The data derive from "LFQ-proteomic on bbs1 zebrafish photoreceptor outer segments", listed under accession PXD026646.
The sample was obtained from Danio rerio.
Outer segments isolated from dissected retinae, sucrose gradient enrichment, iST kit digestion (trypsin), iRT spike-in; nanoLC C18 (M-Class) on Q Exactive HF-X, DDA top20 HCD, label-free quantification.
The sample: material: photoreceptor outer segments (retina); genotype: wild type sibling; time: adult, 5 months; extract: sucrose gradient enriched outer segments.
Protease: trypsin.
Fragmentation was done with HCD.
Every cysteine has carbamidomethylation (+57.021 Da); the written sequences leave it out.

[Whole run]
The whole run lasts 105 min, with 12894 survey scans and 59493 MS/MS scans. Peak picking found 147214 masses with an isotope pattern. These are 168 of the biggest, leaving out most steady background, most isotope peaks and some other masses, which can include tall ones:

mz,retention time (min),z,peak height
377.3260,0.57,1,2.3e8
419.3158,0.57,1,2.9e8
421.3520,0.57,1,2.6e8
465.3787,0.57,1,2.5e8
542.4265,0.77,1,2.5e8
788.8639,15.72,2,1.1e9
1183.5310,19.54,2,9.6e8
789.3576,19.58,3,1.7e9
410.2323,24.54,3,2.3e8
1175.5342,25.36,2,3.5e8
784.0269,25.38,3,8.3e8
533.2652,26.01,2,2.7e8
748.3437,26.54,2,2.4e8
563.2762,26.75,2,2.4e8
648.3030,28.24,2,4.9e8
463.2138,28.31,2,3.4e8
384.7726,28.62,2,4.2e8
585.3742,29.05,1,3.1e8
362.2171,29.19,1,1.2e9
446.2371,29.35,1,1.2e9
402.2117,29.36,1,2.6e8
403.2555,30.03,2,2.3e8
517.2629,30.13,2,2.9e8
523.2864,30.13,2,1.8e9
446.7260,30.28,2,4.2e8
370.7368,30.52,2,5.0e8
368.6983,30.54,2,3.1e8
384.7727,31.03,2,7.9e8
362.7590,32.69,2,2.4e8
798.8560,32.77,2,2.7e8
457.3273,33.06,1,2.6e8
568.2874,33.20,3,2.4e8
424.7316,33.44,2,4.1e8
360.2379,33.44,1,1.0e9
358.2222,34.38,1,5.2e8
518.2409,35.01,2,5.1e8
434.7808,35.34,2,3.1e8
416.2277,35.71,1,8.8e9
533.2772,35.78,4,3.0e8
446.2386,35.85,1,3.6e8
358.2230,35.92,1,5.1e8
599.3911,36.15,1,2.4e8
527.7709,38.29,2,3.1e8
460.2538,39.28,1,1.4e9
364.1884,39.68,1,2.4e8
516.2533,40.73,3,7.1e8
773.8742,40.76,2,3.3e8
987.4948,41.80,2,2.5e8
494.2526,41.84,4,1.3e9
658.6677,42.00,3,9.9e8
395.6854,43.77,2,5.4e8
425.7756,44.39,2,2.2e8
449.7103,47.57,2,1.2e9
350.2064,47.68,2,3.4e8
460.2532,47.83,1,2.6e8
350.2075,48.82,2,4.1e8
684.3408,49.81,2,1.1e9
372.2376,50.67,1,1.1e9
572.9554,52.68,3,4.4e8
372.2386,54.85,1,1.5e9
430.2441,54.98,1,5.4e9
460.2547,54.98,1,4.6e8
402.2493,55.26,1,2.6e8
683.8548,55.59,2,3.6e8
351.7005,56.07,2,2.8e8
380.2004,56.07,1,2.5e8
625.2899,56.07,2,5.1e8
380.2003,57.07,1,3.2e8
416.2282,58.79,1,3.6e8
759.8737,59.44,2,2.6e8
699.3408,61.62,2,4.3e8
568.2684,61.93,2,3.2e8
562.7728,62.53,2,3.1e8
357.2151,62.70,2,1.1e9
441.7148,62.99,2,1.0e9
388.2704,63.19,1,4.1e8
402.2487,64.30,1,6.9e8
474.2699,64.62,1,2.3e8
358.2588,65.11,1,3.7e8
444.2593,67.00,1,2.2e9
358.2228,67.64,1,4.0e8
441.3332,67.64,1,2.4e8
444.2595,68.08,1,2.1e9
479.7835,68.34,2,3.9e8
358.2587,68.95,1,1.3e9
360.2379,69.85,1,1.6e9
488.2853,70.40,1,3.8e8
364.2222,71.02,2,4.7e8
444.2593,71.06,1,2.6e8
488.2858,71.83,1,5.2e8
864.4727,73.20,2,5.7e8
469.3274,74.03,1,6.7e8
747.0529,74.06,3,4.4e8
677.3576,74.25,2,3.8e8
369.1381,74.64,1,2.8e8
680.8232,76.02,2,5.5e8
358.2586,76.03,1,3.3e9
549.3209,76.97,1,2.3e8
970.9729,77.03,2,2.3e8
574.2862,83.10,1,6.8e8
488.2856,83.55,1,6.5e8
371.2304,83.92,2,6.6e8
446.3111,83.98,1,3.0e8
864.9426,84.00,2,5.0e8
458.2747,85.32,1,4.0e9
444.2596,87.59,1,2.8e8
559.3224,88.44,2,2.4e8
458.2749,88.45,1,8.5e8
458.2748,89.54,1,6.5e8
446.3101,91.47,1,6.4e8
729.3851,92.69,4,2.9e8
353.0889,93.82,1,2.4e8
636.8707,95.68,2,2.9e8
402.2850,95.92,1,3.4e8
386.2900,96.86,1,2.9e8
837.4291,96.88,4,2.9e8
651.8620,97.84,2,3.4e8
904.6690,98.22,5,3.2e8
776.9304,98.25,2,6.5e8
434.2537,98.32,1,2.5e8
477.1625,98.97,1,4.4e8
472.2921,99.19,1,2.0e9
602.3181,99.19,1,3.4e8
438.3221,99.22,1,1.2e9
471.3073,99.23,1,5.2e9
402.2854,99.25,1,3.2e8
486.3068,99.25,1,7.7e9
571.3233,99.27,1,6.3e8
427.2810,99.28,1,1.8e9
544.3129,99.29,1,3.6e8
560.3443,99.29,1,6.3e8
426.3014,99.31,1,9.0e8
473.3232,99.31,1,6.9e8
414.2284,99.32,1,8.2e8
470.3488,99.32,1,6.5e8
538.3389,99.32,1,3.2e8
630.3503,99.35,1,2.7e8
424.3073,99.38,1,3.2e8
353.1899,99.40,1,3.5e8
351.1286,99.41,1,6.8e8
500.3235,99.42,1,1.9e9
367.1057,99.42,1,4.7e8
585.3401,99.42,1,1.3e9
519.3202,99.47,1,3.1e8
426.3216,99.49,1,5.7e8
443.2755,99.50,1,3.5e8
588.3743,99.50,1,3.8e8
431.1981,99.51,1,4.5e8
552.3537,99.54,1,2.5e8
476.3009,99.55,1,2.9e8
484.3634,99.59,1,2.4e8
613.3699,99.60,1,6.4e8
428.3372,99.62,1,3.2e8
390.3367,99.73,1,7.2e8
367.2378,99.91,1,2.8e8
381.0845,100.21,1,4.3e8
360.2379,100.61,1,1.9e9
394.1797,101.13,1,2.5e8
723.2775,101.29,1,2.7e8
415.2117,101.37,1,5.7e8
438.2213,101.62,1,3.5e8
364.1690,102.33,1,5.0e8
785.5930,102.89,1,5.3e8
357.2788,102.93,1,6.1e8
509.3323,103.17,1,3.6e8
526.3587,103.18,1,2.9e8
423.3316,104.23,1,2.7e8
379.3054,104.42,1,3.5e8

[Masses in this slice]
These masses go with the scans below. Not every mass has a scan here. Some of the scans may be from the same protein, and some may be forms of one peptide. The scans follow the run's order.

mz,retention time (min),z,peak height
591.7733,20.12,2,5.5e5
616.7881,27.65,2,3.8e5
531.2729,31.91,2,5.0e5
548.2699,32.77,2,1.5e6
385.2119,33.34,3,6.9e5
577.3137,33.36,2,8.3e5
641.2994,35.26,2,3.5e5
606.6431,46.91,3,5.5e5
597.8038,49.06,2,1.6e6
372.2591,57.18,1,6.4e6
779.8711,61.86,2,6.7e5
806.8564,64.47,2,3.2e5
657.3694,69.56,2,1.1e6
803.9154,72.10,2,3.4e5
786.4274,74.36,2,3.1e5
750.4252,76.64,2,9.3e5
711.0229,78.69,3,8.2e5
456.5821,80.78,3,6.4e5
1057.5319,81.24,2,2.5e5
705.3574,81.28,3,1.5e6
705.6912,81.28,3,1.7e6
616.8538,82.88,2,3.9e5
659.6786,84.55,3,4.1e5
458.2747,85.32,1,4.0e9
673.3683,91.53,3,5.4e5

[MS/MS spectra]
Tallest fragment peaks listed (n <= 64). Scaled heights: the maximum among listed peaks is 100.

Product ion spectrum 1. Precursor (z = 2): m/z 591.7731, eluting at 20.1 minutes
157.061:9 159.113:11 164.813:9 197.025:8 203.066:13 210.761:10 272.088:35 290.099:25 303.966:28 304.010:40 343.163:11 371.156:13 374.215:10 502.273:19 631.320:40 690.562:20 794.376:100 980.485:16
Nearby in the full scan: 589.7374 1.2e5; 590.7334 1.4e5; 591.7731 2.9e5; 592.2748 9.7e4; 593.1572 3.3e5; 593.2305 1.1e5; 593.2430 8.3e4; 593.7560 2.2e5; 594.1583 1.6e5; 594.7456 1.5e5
Likeliest peptide: SDSVYEQQAR, 99%
Labelled peaks: 374.22 (y3), 502.27 (y4), 631.32 (y5), 794.38 (y6), 980.49 (y8), 203.07 (b2), 290.10 (b3), 272.09 (b3-H2O), 371.16 (b4-H2O)

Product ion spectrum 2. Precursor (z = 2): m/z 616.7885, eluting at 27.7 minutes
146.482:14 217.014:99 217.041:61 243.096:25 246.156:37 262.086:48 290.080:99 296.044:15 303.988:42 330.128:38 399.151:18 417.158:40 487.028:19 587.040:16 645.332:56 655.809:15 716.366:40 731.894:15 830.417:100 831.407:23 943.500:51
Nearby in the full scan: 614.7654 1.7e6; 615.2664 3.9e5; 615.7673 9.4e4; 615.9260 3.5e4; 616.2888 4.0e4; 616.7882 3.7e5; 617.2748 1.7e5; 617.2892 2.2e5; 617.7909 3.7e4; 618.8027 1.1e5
Likeliest peptide: CEINAGVQDAR, 99%
Labelled peaks: 246.16 (y2), 645.33 (y6), 716.37 (y7), 830.42 (y8), 943.50 (y9), 290.08 (b2), 262.09 (a2)

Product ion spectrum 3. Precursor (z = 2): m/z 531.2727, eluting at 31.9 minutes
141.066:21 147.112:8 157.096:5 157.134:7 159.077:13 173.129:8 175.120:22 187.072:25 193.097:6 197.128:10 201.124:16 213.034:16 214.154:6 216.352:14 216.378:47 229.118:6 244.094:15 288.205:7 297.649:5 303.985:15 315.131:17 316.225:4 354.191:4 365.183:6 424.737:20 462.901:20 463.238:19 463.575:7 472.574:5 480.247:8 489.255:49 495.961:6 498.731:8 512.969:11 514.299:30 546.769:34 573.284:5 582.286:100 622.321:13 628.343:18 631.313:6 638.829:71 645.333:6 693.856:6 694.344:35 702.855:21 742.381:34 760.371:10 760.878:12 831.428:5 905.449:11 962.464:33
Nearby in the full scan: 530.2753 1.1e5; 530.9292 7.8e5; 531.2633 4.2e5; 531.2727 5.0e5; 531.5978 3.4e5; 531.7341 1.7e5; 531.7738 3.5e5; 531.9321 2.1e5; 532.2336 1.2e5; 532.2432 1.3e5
Likeliest peptide: VGYNNPELR, 99%
Labelled peaks: 175.12 (y1), 288.21 (y2), 514.30 (y4), 628.34 (y5), 742.38 (y6), 905.45 (y7), 962.46 (y8), 157.10 (b2)

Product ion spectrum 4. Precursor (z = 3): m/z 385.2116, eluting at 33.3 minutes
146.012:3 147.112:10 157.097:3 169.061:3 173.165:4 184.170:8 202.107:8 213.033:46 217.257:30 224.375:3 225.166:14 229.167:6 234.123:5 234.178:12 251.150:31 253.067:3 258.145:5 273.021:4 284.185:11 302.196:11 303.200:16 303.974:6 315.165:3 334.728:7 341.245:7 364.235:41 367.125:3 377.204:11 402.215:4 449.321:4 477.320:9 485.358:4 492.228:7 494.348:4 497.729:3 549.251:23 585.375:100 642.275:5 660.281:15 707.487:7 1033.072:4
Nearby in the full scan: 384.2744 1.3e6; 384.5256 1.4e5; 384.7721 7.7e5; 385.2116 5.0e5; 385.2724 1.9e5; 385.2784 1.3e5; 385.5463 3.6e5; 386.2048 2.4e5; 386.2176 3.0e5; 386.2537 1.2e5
Likeliest peptide: IHLLQGDTEK, 99%
Labelled peaks: 147.11 (y1), 377.20 (y3), 492.23 (y4), 549.25 (y5), 251.15 (b2), 364.24 (b3), 477.32 (b4), 258.15 (y2-H2O), 660.28 (y6-NH3), 449.32 (a4)

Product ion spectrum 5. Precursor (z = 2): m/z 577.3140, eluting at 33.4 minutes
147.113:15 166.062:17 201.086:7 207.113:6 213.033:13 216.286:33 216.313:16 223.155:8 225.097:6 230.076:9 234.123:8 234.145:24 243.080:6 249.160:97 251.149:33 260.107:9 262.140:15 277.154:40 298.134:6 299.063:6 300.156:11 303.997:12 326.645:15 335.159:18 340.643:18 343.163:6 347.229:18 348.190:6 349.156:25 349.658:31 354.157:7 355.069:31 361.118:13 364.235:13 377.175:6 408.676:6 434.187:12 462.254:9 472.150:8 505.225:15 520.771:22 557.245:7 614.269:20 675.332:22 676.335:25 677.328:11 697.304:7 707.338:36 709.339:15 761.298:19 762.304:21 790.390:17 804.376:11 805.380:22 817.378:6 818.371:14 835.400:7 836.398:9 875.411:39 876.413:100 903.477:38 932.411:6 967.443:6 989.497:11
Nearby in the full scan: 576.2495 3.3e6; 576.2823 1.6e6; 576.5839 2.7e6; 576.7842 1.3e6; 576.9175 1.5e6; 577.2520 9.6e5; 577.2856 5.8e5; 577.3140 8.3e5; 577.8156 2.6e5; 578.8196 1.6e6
Same neutral mass as scan 4, in a different charge state and at about the same time. Recurring here: scan 4's b2, b3 and y1.
Likeliest peptide: IHLLQGDTEK, 90%
Labelled peaks: 147.11 (y1), 790.39 (y7), 903.48 (y8), 520.77 (y9++), 251.15 (b2), 364.24 (b3), 989.50 (b9-H2O), 223.16 (a2)
Probable co-eluting peptide: FSHGQGMM[+15.9949]QMNDLSK, 3+, precursor 576.25. Ions: 234.15 (y2), 347.23 (y3), 462.25 (y4), 557.25 (b5), 614.27 (b6), 707.34 (y6), 835.40 (y7)

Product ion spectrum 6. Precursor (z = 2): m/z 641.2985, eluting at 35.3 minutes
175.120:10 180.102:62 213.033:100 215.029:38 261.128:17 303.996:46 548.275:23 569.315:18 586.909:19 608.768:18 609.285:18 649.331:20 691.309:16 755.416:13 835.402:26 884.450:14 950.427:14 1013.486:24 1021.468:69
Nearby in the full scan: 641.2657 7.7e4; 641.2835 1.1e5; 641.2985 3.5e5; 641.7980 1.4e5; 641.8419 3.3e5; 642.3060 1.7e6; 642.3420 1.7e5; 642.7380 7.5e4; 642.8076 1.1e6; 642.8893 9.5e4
Likeliest peptide: LM[+15.9949]ADWTASQSR, 99%
Labelled peaks: 175.12 (y1), 548.28 (y5), 649.33 (y6), 835.40 (y7), 950.43 (y8), 1021.47 (y9), 261.13 (b2)

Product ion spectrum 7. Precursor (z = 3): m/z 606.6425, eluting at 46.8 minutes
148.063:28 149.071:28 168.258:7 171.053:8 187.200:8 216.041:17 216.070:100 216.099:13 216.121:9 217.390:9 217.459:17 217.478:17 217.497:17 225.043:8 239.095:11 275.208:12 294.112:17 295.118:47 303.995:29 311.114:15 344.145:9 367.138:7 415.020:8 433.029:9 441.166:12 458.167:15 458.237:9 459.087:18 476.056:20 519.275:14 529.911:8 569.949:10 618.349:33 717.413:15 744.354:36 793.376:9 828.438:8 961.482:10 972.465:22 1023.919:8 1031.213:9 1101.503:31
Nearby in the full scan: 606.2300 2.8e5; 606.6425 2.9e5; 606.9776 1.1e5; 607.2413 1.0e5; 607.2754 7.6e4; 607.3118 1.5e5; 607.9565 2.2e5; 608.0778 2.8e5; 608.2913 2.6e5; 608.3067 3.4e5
Likeliest peptide: TLREEDLDEVVEDKK, 99%
Labelled peaks: 275.21 (y2), 519.28 (y4), 618.35 (y5), 717.41 (y6), 961.48 (y8), 744.35 (b6), 972.47 (b8), 1101.50 (b9), 828.44 (y7-H2O), 344.15 (int DLD)

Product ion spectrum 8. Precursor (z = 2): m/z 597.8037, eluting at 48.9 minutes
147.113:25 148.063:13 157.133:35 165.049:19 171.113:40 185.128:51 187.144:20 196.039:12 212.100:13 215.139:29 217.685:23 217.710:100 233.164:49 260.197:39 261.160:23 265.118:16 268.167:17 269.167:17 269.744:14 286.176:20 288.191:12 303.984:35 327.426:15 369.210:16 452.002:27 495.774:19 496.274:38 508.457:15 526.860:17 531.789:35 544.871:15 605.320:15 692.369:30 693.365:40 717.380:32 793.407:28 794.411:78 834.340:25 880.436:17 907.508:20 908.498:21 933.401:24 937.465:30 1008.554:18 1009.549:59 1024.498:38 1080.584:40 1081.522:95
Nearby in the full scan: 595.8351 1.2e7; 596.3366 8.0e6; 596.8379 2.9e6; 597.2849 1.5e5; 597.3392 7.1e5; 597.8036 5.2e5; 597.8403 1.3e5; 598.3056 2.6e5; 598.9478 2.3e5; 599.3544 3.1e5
Likeliest peptide: IGSGYDNIDIK, 99%
Labelled peaks: 147.11 (y1), 260.20 (y2), 717.38 (y6), 880.44 (y7), 937.47 (y8), 1024.50 (y9), 1081.52 (y10), 171.11 (b2)

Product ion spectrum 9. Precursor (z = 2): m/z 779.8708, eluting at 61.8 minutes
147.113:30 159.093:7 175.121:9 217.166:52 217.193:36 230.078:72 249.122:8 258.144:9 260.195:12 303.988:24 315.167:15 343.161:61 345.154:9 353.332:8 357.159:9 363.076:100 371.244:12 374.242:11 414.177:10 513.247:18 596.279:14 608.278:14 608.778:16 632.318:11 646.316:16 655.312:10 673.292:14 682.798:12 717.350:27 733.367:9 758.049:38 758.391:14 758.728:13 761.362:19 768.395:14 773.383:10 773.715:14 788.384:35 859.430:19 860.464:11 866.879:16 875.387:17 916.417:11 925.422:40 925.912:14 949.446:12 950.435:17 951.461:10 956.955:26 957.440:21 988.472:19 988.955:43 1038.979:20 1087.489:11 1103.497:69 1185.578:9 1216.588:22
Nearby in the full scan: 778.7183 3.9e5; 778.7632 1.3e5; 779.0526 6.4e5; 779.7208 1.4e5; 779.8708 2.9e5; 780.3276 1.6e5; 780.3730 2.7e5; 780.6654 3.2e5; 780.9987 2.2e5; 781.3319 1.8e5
Likeliest peptide: DNLIDEAAANAGADAK, 99%
Labelled peaks: 147.11 (y1), 646.32 (y7), 717.35 (y8), 788.38 (y9), 859.43 (y10), 988.47 (y11), 1103.50 (y12), 1216.59 (y13), 230.08 (b2), 343.16 (b3), 315.17 (a3)

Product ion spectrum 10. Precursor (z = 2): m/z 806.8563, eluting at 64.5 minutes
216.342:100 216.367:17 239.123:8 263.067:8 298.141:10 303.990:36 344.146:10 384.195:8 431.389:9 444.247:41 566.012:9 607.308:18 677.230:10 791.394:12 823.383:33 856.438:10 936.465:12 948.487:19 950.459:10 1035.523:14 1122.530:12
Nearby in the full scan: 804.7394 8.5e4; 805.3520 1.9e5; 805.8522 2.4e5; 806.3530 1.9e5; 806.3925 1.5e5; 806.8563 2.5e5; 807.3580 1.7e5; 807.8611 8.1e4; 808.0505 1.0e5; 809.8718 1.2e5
Likeliest peptide: DDLM[+15.9949]DALSEYPEAK, 90%
Labelled peaks: 444.25 (y4), 607.31 (y5), 823.38 (y7), 936.47 (y8), 1122.53 (y10), 344.15 (b3), 298.14 (int PEA)

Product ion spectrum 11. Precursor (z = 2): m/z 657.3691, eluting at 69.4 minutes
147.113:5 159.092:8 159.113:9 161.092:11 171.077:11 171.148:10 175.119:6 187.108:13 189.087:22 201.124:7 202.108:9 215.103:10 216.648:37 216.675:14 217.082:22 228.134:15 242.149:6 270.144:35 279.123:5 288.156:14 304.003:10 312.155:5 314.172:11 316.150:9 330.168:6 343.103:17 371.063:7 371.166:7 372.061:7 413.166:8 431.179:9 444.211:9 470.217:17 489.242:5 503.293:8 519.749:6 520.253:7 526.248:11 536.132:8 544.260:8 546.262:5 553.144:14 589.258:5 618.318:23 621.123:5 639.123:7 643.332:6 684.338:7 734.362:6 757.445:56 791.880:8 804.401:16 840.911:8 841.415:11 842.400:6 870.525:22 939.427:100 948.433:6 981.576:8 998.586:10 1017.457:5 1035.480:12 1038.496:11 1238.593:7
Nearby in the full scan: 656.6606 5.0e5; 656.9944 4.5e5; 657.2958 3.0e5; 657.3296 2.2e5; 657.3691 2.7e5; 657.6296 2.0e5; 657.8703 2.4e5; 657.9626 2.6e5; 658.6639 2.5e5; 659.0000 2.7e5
Likeliest peptide: TDVQLPVATELK, 80%
Labelled peaks: 147.11 (y1), 757.45 (y7), 870.53 (y8), 998.59 (y9), 217.08 (b2), 316.15 (b3), 444.21 (b4), 189.09 (a2), 288.16 (a3)

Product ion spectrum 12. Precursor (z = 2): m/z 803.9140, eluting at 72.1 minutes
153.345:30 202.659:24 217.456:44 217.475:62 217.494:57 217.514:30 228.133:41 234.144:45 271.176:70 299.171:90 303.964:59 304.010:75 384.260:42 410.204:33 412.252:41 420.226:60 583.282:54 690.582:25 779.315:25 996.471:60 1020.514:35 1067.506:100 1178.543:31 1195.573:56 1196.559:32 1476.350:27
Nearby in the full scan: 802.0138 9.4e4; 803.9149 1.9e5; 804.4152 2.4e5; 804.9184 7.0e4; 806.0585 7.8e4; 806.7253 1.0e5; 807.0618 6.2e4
Likeliest peptide: LGGALQAGENLYWSK, 99%
Labelled peaks: 234.14 (y2), 420.23 (y3), 583.28 (y4), 996.47 (y8), 1067.51 (y9), 1195.57 (y10), 228.13 (b3), 299.17 (b4), 412.25 (b5), 1178.54 (y10-NH3), 271.18 (a4), 384.26 (a5)

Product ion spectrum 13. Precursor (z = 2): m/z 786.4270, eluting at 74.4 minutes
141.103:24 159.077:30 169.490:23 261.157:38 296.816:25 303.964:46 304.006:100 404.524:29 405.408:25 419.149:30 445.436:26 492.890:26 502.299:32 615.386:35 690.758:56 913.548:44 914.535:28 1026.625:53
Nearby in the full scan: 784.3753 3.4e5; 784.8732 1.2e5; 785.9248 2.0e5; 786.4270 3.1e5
Likeliest peptide: SAEEQLNLALQLNK selected as M+1, 90%
Labelled peaks: 261.16 (y2), 502.30 (y4), 615.39 (y5), 913.55 (y8), 1026.63 (y9), 159.08 (b2)

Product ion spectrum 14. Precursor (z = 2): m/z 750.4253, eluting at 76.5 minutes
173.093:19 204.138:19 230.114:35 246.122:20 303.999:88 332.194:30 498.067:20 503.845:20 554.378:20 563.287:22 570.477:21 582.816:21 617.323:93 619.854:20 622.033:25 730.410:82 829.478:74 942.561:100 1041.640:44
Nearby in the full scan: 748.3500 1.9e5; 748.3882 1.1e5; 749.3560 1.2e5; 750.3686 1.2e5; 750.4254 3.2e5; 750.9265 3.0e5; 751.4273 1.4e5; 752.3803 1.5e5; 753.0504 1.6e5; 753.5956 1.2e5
Likeliest peptide: TAGTQVLVLGLDGAGK, 99%
Labelled peaks: 204.14 (y2), 332.19 (y4), 617.32 (y7), 730.41 (y8), 829.48 (y9), 942.56 (y10), 1041.64 (y11), 173.09 (b2), 230.11 (b3)

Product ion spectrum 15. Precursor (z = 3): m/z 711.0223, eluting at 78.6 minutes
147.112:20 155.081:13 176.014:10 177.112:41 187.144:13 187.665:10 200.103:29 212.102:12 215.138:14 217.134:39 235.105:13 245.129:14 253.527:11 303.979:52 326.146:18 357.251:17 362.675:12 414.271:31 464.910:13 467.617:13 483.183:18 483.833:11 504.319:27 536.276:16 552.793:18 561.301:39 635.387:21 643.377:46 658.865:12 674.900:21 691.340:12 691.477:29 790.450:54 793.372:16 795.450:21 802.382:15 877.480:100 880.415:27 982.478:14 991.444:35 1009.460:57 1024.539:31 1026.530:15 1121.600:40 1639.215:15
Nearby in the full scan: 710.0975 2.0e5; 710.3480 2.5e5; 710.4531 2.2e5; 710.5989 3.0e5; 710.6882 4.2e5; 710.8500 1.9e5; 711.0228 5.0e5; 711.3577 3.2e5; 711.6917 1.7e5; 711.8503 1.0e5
Likeliest peptide: GAALDVHESEPFSFTQGPLK selected as M+1, 99%
Labelled peaks: 147.11 (y1), 357.25 (y3), 414.27 (y4), 643.38 (y6), 790.45 (y7), 877.48 (y8), 1024.54 (y9), 1121.60 (y10), 561.30 (y10++), 802.38 (y14++), 200.10 (b3), 793.37 (b8), 880.42 (b9), 1009.46 (b10), 552.79 (y10-NH3++), 991.44 (b10-H2O), 155.08 (int GP), 217.13 (int PF-CO), 235.11 (int FS), 245.13 (int PF), 483.18 (int HESE)

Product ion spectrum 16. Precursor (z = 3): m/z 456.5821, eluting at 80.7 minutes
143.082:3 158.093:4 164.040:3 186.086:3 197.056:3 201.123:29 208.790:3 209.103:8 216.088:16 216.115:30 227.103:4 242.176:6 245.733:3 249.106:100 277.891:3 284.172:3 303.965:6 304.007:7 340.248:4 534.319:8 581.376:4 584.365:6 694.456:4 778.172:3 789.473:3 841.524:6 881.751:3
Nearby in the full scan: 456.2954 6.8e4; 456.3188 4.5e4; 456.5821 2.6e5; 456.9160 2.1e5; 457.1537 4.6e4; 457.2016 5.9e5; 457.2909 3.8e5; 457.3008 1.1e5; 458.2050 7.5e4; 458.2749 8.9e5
Likeliest peptide: NADPEFLALLHK, 90%
Labelled peaks: 284.17 (y2), 581.38 (y5), 694.46 (y6), 841.52 (y7), 534.32 (y9++), 186.09 (b2), 158.09 (a2)

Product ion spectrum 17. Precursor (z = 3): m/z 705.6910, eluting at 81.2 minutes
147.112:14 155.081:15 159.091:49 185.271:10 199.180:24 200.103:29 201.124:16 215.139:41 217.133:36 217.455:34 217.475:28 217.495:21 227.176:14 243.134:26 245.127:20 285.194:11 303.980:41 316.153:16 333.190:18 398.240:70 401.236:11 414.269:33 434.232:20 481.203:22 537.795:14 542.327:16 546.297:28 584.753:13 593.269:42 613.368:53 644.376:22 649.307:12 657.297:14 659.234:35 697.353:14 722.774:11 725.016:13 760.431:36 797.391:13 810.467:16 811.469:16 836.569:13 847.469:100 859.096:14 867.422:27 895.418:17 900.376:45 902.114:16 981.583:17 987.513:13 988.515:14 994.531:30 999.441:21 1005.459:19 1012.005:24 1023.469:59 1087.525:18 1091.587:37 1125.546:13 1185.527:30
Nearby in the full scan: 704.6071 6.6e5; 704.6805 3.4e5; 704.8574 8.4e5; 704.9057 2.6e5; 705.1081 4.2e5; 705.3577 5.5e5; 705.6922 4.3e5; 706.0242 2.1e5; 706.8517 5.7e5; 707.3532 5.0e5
Likeliest peptide: GAALDVHETEPFSFAQGPLK selected as M+1, 90%
Labelled peaks: 147.11 (y1), 414.27 (y4), 542.33 (y5), 613.37 (y6), 760.43 (y7), 847.47 (y8), 994.53 (y9), 1091.59 (y10), 546.30 (y10++), 200.10 (b3), 1023.47 (b10), 1005.46 (b10-H2O), 481.20 (int DVHE)

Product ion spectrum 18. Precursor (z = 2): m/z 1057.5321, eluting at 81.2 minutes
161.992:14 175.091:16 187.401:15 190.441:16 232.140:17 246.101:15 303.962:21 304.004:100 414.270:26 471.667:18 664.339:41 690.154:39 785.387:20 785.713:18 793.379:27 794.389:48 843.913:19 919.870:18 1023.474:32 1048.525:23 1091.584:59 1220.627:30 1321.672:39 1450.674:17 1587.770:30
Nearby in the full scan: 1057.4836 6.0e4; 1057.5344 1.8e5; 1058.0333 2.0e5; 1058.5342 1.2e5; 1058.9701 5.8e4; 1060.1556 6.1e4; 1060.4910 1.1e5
Likeliest peptide: GAALDVHETEPFSFAQGPLK, 90%
Labelled peaks: 414.27 (y4), 1091.58 (y10), 1220.63 (y11), 1321.67 (y12), 1587.77 (y14), 794.39 (y14++), 664.34 (b7), 793.38 (b8), 1023.47 (b10), 785.39 (y14-H2O++), 1048.53 (precursor-H2O++)

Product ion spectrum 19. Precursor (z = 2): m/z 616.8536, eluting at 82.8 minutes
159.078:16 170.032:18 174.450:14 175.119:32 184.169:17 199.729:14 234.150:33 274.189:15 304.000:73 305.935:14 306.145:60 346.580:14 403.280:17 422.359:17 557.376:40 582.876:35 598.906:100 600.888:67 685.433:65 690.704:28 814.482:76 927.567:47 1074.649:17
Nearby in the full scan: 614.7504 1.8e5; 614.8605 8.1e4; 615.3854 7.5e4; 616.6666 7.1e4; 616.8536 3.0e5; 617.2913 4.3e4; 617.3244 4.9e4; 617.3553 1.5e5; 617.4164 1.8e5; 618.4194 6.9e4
Likeliest peptide: TGFLEQGLLVR, 98%
Labelled peaks: 175.12 (y1), 274.19 (y2), 557.38 (y5), 685.43 (y6), 814.48 (y7), 927.57 (y8), 1074.65 (y9), 159.08 (b2), 306.15 (b3)

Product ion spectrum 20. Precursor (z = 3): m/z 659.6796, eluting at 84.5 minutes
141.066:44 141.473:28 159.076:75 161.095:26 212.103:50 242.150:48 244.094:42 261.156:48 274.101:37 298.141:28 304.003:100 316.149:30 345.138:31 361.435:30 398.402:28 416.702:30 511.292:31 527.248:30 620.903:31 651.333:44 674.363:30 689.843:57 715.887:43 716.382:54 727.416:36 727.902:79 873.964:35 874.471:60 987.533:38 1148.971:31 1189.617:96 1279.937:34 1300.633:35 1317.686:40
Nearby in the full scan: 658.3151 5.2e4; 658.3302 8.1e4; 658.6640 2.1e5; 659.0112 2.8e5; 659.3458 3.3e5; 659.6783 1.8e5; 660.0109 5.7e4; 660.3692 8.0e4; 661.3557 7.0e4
Likeliest peptide: GTADSILQSDLSLYHLNK selected as M+2, 99%
Labelled peaks: 261.16 (y2), 511.29 (y4), 674.36 (y5), 874.47 (y7), 1189.62 (y10), 1317.69 (y11), 715.89 (y12++), 159.08 (b2), 345.14 (b4), 1300.63 (y11-NH3), 141.07 (b2-H2O), 212.10 (b3-H2O), 527.25 (b6-H2O), 242.15 (int LQ), 274.10 (int ADS), 298.14 (int DSI-H2O), 316.15 (int DSI), 716.38 (y12++ isotope)

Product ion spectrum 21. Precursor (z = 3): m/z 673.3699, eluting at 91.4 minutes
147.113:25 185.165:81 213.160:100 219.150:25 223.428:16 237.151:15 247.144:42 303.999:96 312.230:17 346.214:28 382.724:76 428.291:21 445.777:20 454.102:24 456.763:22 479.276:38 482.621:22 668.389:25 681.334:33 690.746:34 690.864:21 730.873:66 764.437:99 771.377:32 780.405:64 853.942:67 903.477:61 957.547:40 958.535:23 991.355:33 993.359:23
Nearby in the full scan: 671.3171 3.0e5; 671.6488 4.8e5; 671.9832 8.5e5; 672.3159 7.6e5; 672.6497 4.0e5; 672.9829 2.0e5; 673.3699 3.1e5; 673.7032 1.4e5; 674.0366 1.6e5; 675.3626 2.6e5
Likeliest peptide: VLVFVVDSSDPERFPLAK, 90%
Labelled peaks: 147.11 (y1), 428.29 (y4), 957.55 (y8), 479.28 (y8++), 681.33 (y12++), 730.87 (y13++), 780.41 (y14++), 853.94 (y15++), 903.48 (y16++), 213.16 (b2), 312.23 (b3), 185.17 (a2), 219.15 (int VF-CO), 247.14 (int VF), 346.21 (int VFV)

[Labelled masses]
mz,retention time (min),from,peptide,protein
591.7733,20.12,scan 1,SDSVYEQQAR,ctbp2a
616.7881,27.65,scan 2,CEINAGVQDAR,arl9
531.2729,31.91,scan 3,VGYNNPELR,cnga3b
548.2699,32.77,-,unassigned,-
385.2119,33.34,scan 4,IHLLQGDTEK,bbs4
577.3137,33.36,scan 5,IHLLQGDTEK,bbs4
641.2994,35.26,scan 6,LM[+15.9949]ADWTASQSR,cnga3b
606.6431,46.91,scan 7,TLREEDLDEVVEDKK,cnga3b
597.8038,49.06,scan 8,IGSGYDNIDIK,ctbp2a
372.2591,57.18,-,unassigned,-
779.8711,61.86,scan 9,DNLIDEAAANAGADAK,cnga3b
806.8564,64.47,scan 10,DDLM[+15.9949]DALSEYPEAK,cnga3b
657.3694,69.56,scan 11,TDVQLPVATELK (uncertain),"bbs4, if the peptide is right"
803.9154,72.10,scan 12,LGGALQAGENLYWSK,bbs4
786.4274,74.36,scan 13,SAEEQLNLALQLNK selected as M+1,bbs4
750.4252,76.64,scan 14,TAGTQVLVLGLDGAGK,arl9
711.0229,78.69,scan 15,GAALDVHESEPFSFTQGPLK selected as M+1,ctbp2a
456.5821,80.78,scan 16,NADPEFLALLHK,ctbp2a
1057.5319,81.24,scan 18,GAALDVHETEPFSFAQGPLK,a variant or close relative of ctbp2a
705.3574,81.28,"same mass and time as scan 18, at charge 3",GAALDVHETEPFSFAQGPLK,a variant or close relative of ctbp2a
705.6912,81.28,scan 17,GAALDVHETEPFSFAQGPLK selected as M+1,a variant or close relative of ctbp2a
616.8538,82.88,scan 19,TGFLEQGLLVR,cnga3b
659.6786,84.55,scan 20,GTADSILQSDLSLYHLNK selected as M+2,ppm1e
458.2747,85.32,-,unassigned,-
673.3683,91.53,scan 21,VLVFVVDSSDPERFPLAK,arl9

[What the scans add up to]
- Scans 1, 8, 15, 16, 17 and 18: 5 peptides of C-terminal-binding protein 2 (ctbp2a, A0AB32T658) or of its close relatives.
- Scans 2, 14 and 21: 3 peptides of ADP-ribosylation factor-like protein 9 (arl9, Q0P495). These scans cover residues 71-86, 144-161 and 221-231 of its 241 residues.
- Scans 3, 6, 7, 9, 10 and 19: 6 peptides of Cyclic nucleotide-gated channel alpha-3 (cnga3b, A0A8M1RJV4). These scans cover residues 255-265, 297-305, 613-626, 640-655, 678-688 and 702-716 of its 718 residues.
- Scans 4, 5, 12 and 13: 3 peptides of BBSome complex member BBS4 (bbs4, E7EXH4). These scans cover residues 153-166, 177-186 and 425-439 of its 528 residues. Scan 11 may belong here too.